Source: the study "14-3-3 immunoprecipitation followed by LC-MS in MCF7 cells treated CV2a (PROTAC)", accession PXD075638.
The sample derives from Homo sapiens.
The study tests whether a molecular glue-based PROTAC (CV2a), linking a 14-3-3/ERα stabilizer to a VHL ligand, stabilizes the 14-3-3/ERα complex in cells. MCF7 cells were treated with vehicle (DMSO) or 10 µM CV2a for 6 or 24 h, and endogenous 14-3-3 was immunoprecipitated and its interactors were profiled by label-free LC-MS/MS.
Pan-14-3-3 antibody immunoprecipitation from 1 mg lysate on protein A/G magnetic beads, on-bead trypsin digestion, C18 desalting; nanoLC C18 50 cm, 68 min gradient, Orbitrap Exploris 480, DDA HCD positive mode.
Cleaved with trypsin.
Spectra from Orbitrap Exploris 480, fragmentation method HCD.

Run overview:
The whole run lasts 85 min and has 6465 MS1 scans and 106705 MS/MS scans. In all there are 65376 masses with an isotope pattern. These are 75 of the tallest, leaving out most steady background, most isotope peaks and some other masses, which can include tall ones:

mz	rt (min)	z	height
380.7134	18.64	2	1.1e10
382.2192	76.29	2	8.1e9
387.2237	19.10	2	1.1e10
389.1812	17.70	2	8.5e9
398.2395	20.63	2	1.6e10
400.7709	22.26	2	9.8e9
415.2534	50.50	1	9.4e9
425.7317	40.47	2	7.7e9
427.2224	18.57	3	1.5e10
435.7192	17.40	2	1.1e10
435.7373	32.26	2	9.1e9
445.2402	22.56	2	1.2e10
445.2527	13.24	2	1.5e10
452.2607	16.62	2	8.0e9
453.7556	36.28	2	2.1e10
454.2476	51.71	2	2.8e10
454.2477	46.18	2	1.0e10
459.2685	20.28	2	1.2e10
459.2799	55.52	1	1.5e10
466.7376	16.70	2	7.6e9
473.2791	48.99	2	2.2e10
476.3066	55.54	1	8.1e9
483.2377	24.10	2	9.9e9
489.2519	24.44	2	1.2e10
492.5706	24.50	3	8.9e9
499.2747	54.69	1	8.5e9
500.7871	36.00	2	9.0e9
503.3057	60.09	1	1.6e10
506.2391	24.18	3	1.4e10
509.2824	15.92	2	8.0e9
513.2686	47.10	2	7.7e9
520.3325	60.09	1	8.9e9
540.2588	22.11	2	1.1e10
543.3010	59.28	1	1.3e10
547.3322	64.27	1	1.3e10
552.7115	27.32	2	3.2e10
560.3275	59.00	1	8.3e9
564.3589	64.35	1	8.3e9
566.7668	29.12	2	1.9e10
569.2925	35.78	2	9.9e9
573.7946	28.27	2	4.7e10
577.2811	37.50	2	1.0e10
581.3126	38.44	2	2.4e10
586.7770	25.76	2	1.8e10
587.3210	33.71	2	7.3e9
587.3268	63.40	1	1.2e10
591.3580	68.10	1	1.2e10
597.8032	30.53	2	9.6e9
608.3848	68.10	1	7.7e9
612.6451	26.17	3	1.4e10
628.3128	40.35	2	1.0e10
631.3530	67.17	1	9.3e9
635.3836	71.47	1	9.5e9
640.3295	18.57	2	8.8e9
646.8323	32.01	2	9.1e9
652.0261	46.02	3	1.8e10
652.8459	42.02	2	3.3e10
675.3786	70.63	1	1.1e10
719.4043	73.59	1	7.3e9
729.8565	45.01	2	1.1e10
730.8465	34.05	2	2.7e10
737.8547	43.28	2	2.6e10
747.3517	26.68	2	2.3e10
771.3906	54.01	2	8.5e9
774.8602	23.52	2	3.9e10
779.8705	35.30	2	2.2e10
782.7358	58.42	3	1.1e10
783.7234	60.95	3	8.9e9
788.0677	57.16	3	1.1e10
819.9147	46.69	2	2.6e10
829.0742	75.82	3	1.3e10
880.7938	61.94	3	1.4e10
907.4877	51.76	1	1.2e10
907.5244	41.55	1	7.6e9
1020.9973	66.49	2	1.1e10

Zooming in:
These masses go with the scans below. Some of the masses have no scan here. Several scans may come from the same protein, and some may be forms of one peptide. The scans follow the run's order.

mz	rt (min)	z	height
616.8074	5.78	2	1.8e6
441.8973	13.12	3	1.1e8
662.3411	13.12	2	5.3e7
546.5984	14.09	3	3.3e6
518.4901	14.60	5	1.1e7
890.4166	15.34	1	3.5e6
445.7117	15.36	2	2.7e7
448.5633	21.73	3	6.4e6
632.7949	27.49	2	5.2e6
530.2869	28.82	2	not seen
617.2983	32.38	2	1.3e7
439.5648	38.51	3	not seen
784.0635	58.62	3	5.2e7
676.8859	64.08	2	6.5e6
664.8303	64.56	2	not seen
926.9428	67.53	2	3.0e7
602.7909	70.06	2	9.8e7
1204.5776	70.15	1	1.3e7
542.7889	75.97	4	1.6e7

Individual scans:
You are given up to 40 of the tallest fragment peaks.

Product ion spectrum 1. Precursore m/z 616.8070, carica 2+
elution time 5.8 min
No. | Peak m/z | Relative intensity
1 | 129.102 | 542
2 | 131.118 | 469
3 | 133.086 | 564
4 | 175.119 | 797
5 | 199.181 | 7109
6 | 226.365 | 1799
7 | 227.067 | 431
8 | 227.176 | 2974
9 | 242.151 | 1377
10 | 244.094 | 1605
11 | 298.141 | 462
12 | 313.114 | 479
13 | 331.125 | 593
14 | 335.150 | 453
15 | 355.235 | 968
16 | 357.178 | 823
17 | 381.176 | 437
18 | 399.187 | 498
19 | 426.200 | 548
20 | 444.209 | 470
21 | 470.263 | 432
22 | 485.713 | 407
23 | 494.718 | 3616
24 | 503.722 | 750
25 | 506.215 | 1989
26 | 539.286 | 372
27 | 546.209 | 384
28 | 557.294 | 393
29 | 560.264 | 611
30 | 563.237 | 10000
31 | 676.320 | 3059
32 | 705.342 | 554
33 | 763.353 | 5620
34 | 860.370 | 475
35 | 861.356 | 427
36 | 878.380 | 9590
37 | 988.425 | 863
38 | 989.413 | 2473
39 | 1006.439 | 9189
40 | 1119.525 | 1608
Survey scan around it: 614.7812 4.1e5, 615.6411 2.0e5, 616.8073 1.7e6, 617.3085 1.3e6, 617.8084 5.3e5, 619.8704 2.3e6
Interpretation: ILQDSLGGNC[Carbamidomethyl]R
Conf.: very high
Labelled peaks: 175.119 = y1+, 335.150 = y2+, 506.215 = y4+, 563.237 = y5+, 676.320 = y6+, 763.353 = y7+, 878.380 = y8+, 1006.439 = y9+, 503.722 = y9++, 1119.525 = y10+, 560.264 = y10++, 227.176 = b2+, 355.235 = b3+, 470.263 = b4+, 557.294 = b5+, 546.209 = y5-NH3+, 860.370 = y8-H2O+, 861.356 = y8-NH3+, 988.425 = y9-H2O+, 989.413 = y9-NH3+, 494.718 = y9-H2O++, 539.286 = b5-H2O+, 199.181 = a2+, 242.151 = int(LQ), 244.094 = int(QD), 313.114 = int(QDS-H2O), 331.125 = int(QDS), 357.178 = int(LQD), 444.209 = int(LQDS)

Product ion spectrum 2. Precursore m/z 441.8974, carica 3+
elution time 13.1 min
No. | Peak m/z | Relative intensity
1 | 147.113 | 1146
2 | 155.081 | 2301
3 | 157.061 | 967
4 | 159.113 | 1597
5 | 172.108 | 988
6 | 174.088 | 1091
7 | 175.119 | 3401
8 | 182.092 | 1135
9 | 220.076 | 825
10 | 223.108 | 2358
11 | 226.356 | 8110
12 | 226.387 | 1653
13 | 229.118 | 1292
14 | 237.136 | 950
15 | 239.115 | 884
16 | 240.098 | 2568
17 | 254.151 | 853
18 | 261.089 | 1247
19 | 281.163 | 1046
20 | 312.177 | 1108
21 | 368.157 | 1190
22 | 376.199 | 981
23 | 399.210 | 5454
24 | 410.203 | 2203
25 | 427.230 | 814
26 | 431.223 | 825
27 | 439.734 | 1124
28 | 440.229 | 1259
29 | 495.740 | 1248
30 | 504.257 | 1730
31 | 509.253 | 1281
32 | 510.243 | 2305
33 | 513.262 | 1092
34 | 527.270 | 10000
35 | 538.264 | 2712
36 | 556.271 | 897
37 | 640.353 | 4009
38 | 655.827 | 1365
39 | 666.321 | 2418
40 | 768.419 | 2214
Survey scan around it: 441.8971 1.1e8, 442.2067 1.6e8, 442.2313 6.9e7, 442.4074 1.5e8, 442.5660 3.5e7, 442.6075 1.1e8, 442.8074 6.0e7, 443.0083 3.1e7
Interpretation: QAVEQQIQSHR
Conf.: very high
Labelled peaks: 175.119 = y1+, 312.177 = y2+, 399.210 = y3+, 527.270 = y4+, 640.353 = y5+, 768.419 = y6+, 513.262 = y8++, 556.271 = b5+, 509.253 = y4-H2O+, 510.243 = y4-NH3+, 376.199 = y6-NH3++, 439.734 = y7-H2O++, 440.229 = y7-NH3++, 504.257 = y8-H2O++, 182.092 = b2-H2O+, 281.163 = b3-H2O+, 410.203 = b4-H2O+, 538.264 = b5-H2O+, 666.321 = b6-H2O+, 172.108 = a2+, 229.118 = int(VE)

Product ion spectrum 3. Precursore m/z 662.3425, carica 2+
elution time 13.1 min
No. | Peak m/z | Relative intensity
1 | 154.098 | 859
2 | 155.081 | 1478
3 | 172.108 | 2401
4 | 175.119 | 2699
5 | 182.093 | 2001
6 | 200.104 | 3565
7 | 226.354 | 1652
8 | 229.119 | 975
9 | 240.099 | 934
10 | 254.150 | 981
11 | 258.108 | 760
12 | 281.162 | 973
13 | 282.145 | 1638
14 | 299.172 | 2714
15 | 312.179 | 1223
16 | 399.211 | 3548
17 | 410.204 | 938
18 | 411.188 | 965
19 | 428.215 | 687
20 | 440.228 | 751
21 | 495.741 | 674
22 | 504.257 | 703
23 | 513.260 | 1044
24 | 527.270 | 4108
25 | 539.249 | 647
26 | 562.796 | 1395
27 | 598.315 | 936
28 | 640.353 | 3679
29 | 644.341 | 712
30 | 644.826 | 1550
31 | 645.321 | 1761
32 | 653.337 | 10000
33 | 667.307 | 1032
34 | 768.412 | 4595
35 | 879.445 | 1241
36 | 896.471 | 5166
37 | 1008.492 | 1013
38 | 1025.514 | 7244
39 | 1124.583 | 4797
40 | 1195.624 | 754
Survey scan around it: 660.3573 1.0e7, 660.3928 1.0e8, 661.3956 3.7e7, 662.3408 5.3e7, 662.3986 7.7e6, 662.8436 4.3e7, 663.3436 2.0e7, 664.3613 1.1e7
Same neutral mass as scan 2, in a different charge state and at about the same time. Shared peaks include scan 2's y1+, y2+, y3+, y4+, y5+, y6+ and y8++.
Interpretation: QAVEQQIQSHR
Conf.: very high
Labelled peaks: 175.119 = y1+, 312.179 = y2+, 399.211 = y3+, 527.270 = y4+, 640.353 = y5+, 768.412 = y6+, 896.471 = y7+, 1025.514 = y8+, 513.260 = y8++, 1124.583 = y9+, 562.796 = y9++, 1195.624 = y10+, 598.315 = y10++, 200.104 = b2+, 299.172 = b3+, 428.215 = b4+, 879.445 = y7-NH3+, 440.228 = y7-NH3++, 1008.492 = y8-NH3+, 504.257 = y8-H2O++, 182.093 = b2-H2O+, 281.162 = b3-H2O+, 282.145 = b3-NH3+, 410.204 = b4-H2O+, 411.188 = b4-NH3+, 539.249 = b5-NH3+, 667.307 = b6-NH3+, 172.108 = a2+, 653.337 = precursor-H2O++, 229.119 = int(VE), 240.099 = int(EQ-H2O), 258.108 = int(EQ)

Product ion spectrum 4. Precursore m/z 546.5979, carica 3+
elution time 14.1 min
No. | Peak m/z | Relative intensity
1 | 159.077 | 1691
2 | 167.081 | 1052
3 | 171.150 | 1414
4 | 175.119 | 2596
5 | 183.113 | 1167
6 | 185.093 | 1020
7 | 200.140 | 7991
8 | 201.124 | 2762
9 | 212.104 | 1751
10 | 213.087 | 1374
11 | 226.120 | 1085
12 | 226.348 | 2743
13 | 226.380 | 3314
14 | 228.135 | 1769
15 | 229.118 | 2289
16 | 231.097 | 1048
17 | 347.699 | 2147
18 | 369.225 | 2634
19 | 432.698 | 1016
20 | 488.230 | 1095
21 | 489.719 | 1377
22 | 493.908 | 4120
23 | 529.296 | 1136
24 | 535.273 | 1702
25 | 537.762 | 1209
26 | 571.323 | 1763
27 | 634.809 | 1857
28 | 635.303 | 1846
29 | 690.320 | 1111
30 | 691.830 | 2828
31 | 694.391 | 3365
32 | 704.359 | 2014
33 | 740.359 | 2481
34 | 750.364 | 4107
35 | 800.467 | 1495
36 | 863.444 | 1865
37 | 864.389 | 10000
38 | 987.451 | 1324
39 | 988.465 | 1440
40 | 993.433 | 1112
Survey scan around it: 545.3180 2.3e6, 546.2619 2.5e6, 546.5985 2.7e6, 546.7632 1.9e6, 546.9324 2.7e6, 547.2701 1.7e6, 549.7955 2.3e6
Interpretation: ASPNSDEDKPEVPPR
Conf.: high
Labelled peaks: 175.119 = y1+, 369.225 = y3+, 694.391 = y6+, 347.699 = y6++, 634.809 = y11++, 691.830 = y12++, 740.359 = y13++, 493.908 = y13+++, 159.077 = b2+, 228.135 = a3+

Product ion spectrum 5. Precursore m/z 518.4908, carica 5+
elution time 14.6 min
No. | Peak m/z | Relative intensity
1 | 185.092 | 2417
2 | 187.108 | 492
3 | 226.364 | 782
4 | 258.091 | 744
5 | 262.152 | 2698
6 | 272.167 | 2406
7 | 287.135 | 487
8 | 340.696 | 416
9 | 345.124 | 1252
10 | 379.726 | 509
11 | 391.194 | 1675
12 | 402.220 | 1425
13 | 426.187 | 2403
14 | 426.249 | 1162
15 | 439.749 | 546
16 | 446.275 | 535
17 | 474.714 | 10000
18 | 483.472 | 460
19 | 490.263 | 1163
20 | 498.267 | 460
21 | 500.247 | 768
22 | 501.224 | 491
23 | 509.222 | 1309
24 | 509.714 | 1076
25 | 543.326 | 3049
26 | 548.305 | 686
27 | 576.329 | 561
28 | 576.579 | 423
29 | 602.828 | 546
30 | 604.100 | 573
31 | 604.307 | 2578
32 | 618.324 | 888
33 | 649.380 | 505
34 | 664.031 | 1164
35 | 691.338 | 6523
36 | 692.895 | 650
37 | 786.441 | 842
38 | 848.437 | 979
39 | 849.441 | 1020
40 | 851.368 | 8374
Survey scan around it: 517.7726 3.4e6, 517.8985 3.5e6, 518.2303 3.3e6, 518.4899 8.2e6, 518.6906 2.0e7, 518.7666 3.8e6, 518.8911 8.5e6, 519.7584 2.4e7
Interpretation: SAQIAKPIRPGQHPAASPTHPSAIR
Conf.: high
Labelled peaks: 446.275 = y4+, 543.326 = y5+, 272.167 = y5++, 340.696 = y6++, 439.749 = y8++, 602.828 = y12++, 402.220 = y12+++, 664.031 = y19+++, 287.135 = b3+, 692.895 = b13++

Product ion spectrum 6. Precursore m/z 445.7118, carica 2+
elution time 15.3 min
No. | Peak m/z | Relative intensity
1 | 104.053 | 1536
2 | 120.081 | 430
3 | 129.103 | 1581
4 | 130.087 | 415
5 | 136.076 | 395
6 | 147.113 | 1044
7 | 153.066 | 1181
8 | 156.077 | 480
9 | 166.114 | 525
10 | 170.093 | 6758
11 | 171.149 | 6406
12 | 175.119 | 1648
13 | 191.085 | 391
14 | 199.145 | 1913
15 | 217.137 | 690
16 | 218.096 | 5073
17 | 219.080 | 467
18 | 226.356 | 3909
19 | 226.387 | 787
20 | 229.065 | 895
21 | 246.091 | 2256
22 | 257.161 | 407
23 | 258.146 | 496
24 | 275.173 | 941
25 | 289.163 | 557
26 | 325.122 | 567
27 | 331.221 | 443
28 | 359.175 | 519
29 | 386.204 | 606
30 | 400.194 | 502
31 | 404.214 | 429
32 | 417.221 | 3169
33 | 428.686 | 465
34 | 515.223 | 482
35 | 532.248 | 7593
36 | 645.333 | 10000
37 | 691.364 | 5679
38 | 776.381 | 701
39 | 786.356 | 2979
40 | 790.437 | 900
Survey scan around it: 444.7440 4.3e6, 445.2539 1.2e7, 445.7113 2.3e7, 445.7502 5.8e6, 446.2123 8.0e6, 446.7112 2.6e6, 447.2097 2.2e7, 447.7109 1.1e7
Interpretation: NMIDQNR
Conf.: very high
Labelled peaks: 175.119 = y1+, 289.163 = y2+, 417.221 = y3+, 532.248 = y4+, 645.333 = y5+, 776.381 = y6+, 246.091 = b2+, 359.175 = b3+, 400.194 = y3-NH3+, 515.223 = y4-NH3+, 229.065 = b2-NH3+, 218.096 = a2+, 104.053 = imm(M)

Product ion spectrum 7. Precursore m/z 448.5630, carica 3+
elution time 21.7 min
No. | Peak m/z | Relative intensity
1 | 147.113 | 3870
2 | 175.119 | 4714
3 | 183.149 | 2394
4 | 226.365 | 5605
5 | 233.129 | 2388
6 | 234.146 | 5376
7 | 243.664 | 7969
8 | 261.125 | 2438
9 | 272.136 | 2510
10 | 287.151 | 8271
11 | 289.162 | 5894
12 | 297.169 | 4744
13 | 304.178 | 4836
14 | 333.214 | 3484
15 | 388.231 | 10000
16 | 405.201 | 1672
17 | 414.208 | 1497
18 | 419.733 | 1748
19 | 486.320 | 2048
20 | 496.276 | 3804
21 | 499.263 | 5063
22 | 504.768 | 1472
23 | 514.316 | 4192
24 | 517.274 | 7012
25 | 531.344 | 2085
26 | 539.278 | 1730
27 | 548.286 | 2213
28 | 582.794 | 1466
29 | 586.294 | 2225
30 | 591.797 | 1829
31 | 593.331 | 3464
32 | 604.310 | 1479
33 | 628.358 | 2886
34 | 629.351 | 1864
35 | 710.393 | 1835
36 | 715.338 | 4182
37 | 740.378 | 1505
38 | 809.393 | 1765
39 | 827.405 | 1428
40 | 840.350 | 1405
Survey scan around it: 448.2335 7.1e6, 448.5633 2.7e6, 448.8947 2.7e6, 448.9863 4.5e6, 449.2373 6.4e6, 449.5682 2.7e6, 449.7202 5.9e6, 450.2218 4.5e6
Interpretation: FRPLN[Ammonia-loss]ESEVNR
Conf.: moderate
Labelled peaks: 175.119 = y1+, 289.162 = y2+, 388.231 = y3+, 517.274 = y4+, 604.310 = y5+, 304.178 = b2+, 514.316 = b4+, 740.378 = b6+, 827.405 = b7+, 414.208 = b7++, 272.136 = y2-NH3+, 499.263 = y4-H2O+, 586.294 = y5-H2O+, 715.338 = y6-H2O+, 287.151 = b2-NH3+, 809.393 = b7-H2O+, 405.201 = b7-H2O++, 486.320 = a4+

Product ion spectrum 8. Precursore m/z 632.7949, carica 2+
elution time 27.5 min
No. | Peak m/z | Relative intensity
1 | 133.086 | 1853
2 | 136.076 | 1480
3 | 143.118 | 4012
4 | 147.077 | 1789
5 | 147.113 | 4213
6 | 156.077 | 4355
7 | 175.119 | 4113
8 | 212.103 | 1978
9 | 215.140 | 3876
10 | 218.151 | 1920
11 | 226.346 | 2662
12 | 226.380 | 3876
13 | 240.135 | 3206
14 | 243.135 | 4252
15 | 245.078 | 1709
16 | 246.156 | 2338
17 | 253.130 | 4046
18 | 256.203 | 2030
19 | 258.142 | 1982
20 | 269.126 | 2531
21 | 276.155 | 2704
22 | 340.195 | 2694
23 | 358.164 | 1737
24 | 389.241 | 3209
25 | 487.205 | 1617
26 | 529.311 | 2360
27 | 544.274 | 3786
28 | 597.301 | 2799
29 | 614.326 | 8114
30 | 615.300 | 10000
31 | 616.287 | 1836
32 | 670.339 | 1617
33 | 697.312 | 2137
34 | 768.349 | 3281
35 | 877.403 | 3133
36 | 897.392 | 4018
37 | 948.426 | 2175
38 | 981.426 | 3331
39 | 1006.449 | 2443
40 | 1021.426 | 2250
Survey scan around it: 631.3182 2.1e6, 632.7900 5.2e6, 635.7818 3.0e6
Interpretation: GPNVEAGC[Carbamidomethyl]LNPH
Conf.: very high
Labelled peaks: 156.077 = y1+, 253.130 = y2+, 697.312 = y6+, 768.349 = y7+, 897.392 = y8+, 269.126 = b3+

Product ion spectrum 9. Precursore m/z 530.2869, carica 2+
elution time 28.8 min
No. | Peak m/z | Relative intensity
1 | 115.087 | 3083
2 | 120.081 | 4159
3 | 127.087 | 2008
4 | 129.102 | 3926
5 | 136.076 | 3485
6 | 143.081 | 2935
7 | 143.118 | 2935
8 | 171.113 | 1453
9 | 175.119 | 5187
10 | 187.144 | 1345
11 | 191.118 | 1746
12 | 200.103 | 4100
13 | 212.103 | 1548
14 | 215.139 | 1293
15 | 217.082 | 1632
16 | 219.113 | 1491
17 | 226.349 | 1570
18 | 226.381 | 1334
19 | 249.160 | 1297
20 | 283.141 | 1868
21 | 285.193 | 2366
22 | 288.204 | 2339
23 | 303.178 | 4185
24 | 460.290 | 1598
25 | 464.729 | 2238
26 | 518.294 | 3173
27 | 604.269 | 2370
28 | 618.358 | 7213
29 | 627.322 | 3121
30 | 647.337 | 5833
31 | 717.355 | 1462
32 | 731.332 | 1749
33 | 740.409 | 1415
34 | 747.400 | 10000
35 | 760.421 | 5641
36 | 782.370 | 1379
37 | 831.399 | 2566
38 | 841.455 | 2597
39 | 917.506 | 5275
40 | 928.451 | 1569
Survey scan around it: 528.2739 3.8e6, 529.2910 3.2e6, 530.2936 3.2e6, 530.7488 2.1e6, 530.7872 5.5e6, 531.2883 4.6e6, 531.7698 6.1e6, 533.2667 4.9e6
Interpretation: FATLSLHDR
Conf.: high
Labelled peaks: 175.119 = y1+, 627.322 = y5+, 740.409 = y6+, 841.455 = y7+, 219.113 = b2+, 191.118 = a2+, 120.081 = imm(F)
Another precursor seems to contribute: AAGLESAATIR (2+, m/z 530.29): 143.081 = b2+, 200.103 = b3+, 288.204 = y2+, 460.290 = y4+, 618.358 = y6+, 747.400 = y7+, 917.506 = y9+

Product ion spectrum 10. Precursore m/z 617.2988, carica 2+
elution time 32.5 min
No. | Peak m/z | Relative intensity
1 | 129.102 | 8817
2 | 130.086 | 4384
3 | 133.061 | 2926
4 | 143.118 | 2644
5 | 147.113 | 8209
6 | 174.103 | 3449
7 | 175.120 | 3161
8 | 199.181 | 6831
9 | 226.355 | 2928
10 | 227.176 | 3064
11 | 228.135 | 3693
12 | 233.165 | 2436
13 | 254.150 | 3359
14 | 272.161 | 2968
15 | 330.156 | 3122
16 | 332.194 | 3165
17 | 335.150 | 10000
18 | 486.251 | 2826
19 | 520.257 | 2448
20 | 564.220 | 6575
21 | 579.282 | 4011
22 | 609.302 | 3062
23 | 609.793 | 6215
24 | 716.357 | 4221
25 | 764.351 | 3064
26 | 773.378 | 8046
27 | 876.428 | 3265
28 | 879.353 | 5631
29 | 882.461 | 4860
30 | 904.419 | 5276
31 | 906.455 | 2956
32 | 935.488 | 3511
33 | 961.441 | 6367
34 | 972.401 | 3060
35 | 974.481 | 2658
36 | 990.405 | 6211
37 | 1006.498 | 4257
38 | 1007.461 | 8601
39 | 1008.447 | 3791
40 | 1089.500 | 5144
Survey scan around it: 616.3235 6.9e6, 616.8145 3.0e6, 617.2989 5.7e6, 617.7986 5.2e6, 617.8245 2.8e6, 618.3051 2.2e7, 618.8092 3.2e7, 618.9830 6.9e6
Relative to scan 1, the neutral mass is about 0.98 Da heavier. Recurring here: scan 1's b2+, y1+ and y2+. Moved by the same mass: scan 1's y5+ to 564.220.
Interpretation: ILQDSLGGN[Deamidated]C[Carbamidomethyl]R
Conf.: very high
Labelled peaks: 175.120 = y1+, 335.150 = y2+, 564.220 = y5+, 227.176 = b2+, 990.405 = y9-NH3+, 199.181 = a2+, 228.135 = int(LGG)

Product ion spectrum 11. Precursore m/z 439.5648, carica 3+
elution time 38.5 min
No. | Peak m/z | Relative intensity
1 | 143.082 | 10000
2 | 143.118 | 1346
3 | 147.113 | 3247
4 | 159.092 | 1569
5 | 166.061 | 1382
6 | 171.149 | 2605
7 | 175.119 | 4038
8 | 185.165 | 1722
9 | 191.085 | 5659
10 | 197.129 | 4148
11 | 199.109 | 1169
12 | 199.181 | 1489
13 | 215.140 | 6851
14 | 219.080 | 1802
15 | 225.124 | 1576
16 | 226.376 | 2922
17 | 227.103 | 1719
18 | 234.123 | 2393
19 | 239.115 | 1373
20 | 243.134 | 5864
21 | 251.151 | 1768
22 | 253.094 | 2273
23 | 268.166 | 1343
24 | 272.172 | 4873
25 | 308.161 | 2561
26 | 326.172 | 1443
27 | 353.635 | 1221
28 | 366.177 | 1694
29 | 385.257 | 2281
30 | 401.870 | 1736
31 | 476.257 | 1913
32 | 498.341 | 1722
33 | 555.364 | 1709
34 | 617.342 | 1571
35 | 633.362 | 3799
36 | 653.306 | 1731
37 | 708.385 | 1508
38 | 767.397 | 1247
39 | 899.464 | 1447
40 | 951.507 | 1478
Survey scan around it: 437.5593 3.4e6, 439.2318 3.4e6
Interpretation: LHDPE[Dehydrated]GMGIIPR
Conf.: moderate
Labelled peaks: 175.119 = y1+, 272.172 = y2+, 385.257 = y3+, 498.341 = y4+, 555.364 = y5+, 951.507 = y9+, 476.257 = y9++, 401.870 = y11+++, 251.151 = b2+, 366.177 = b3+

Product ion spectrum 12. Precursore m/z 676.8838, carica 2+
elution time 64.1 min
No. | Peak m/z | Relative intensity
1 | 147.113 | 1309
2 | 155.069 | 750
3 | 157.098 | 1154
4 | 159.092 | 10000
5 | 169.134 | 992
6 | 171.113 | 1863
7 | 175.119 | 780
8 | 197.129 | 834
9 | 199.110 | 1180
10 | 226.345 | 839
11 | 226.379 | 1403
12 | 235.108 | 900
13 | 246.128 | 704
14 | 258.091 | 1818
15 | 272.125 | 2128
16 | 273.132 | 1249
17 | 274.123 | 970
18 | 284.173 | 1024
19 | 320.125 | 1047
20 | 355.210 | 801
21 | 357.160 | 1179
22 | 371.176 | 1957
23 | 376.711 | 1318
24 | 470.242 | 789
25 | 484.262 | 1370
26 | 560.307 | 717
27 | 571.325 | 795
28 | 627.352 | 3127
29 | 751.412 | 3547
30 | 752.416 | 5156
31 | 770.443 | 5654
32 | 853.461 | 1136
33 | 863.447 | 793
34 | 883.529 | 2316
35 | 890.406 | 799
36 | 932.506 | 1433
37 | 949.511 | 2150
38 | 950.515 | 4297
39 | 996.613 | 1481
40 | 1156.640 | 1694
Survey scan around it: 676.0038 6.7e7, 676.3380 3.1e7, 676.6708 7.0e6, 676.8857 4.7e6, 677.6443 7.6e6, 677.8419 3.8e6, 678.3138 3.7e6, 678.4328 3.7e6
Interpretation: VPC[Carbamidomethyl]ILPIIENGK
Conf.: very high
Labelled peaks: 147.113 = y1+, 560.307 = y5+, 770.443 = y7+, 883.529 = y8+, 996.613 = y9+, 1156.640 = y10+, 627.352 = y11++, 197.129 = b2+, 357.160 = b3+, 470.242 = b4+, 169.134 = a2+, 371.176 = int(PC[Carbamidomethyl]I), 484.262 = int(PC[Carbamidomethyl]IL)
Another precursor seems to contribute: VGDFGDAINWPTPGEIAHK (3+, m/z 675.33): 157.098 = b2+, 272.125 = b3+, 284.173 = y2+, 355.210 = y3+, 751.412 = y7+, 949.511 = y9+

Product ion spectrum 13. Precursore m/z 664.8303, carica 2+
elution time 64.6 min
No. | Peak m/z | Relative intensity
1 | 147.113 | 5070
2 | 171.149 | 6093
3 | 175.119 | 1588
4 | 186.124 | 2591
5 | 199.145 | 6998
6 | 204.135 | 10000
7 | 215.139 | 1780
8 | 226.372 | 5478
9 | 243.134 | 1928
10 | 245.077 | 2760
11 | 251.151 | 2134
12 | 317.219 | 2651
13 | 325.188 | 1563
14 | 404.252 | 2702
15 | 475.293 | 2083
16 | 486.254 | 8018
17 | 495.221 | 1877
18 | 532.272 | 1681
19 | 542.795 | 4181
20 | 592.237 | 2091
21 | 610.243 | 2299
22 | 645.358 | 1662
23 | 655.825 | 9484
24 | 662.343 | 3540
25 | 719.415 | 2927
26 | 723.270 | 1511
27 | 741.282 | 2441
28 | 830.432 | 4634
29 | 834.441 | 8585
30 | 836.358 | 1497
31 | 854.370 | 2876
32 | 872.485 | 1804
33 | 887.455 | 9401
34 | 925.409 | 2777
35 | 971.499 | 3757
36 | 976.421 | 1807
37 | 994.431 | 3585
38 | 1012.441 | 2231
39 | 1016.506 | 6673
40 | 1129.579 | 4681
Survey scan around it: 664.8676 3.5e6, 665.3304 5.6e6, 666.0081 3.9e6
Interpretation: EDLHDMLASLGK
Conf.: very high
Labelled peaks: 147.113 = y1+, 204.135 = y2+, 317.219 = y3+, 404.252 = y4+, 475.293 = y5+, 719.415 = y7+, 834.441 = y8+, 971.499 = y9+, 486.254 = y9++, 542.795 = y10++, 245.077 = b2+, 495.221 = b4+, 610.243 = b5+, 741.282 = b6+, 854.370 = b7+, 925.409 = b8+, 1012.441 = b9+, 186.124 = y2-H2O+, 592.237 = b5-H2O+, 836.358 = b7-H2O+, 994.431 = b9-H2O+, 655.825 = precursor-H2O++, 251.151 = int(LH)

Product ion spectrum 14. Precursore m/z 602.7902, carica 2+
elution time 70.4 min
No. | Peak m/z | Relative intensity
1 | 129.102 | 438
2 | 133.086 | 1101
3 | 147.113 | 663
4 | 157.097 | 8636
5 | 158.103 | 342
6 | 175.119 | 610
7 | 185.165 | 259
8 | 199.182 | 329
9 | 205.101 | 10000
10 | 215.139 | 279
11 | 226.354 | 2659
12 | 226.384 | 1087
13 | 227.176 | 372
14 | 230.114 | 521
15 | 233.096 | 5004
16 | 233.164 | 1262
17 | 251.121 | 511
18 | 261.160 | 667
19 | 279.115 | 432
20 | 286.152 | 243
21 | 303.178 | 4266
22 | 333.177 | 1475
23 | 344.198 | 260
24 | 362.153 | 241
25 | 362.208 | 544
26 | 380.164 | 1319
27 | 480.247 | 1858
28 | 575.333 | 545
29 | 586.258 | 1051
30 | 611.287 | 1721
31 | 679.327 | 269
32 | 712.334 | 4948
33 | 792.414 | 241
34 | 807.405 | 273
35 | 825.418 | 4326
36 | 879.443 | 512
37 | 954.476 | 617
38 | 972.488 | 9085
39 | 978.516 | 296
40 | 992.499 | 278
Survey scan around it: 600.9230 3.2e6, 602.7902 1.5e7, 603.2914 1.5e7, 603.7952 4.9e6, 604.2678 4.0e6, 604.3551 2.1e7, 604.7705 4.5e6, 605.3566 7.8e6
Interpretation: TMFLTMFGEK
Conf.: very high
Labelled peaks: 147.113 = y1+, 333.177 = y3+, 480.247 = y4+, 611.287 = y5+, 712.334 = y6+, 825.418 = y7+, 972.488 = y8+, 233.096 = b2+, 380.164 = b3+, 129.102 = y1-H2O+, 807.405 = y7-H2O+, 954.476 = y8-H2O+, 362.153 = b3-H2O+, 205.101 = a2+, 215.139 = int(LT), 233.164 = int(FL-CO), 251.121 = int(MF-CO), 261.160 = int(FL), 279.115 = int(MF), 344.198 = int(FLT-H2O), 362.208 = int(FLT)

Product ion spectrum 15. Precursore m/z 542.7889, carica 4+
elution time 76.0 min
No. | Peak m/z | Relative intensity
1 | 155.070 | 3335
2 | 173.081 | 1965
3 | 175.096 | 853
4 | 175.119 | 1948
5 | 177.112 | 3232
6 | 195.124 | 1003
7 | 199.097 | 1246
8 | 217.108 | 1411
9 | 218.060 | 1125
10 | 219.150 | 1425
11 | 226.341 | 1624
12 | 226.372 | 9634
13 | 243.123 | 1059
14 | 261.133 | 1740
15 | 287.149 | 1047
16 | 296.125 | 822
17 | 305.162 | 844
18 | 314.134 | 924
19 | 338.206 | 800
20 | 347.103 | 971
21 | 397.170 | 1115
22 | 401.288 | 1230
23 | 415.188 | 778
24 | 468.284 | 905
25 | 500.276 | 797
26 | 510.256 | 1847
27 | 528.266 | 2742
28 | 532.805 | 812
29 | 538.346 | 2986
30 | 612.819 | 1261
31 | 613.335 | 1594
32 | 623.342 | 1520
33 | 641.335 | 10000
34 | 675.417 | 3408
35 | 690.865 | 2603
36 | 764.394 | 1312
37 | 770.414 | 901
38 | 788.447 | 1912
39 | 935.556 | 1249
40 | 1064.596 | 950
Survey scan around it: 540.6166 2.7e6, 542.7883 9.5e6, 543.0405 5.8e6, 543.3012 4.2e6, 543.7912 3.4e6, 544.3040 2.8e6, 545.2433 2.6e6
Interpretation: LPSETIFVGC[Carbamidomethyl]EFLHHLLR
Conf.: very high
Labelled peaks: 175.119 = y1+, 401.288 = y3+, 538.346 = y4+, 338.206 = y5++, 935.556 = y7+, 468.284 = y7++, 1064.596 = y8+, 532.805 = y8++, 612.819 = y9++, 641.335 = y10++, 690.865 = y11++, 764.394 = y12++, 528.266 = b5+, 510.256 = b5-H2O+, 623.342 = b6-H2O+, 770.414 = b7-H2O+, 218.060 = int(GC[Carbamidomethyl]), 296.125 = int(PSE-H2O), 314.134 = int(PSE), 347.103 = int(GC[Carbamidomethyl]E)

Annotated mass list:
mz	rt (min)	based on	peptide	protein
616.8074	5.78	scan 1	ILQDSLGGNC[Carbamidomethyl]R	KIF5B (or a close relative)
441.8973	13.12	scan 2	QAVEQQIQSHR	KIF5B
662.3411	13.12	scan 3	QAVEQQIQSHR	KIF5B
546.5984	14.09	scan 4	ASPNSDEDKPEVPPR	ERRFI1
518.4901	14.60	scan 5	SAQIAKPIRPGQHPAASPTHPSAIR	KIF5B
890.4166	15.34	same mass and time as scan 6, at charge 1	NMIDQNR	MYL12A (or a close relative)
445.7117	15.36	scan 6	NMIDQNR	MYL12A (or a close relative)
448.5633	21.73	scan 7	FRPLN[Ammonia-loss]ESEVNR (uncertain)	KIF5B, if the peptide is right
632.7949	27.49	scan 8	GPNVEAGC[Carbamidomethyl]LNPH	SULF2
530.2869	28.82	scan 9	FATLSLHDR	WDR20
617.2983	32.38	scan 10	ILQDSLGGN[Deamidated]C[Carbamidomethyl]R	KIF5B (or a close relative)
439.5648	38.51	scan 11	LHDPE[Dehydrated]GMGIIPR (uncertain)	KIF5B, if the peptide is right
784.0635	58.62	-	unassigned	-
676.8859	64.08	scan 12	VPC[Carbamidomethyl]ILPIIENGK	ERRFI1
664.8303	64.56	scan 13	EDLHDMLASLGK	MYL12A (or a close relative)
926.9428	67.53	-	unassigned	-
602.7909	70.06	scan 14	TMFLTMFGEK	MYL12A (or a close relative)
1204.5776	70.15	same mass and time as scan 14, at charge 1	TMFLTMFGEK	MYL12A (or a close relative)
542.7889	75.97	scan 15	LPSETIFVGC[Carbamidomethyl]EFLHHLLR	GEMIN4

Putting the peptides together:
- Scans 1, 2, 3, 5 and 10: 3 peptides of Kinesin-1 heavy chain (KIF5B, P33176). These scans cover residues 285-295, 699-709 and 917-941 of its 963 residues. 1 of the peptides could also come from a close relative. Scans 7 and 11 may belong here too.
- Scans 4 and 12: 2 peptides of ERBB receptor feedback inhibitor 1 (ERRFI1, Q9UJM3). These scans cover residues 272-286 and 376-387 of its 462 residues.
- Scans 6, 13 and 14: 3 peptides of Myosin regulatory light chain 12A (MYL12A, P19105). These scans cover residues 38-44, 51-62 and 83-92 of its 171 residues. Each could also come from a close relative.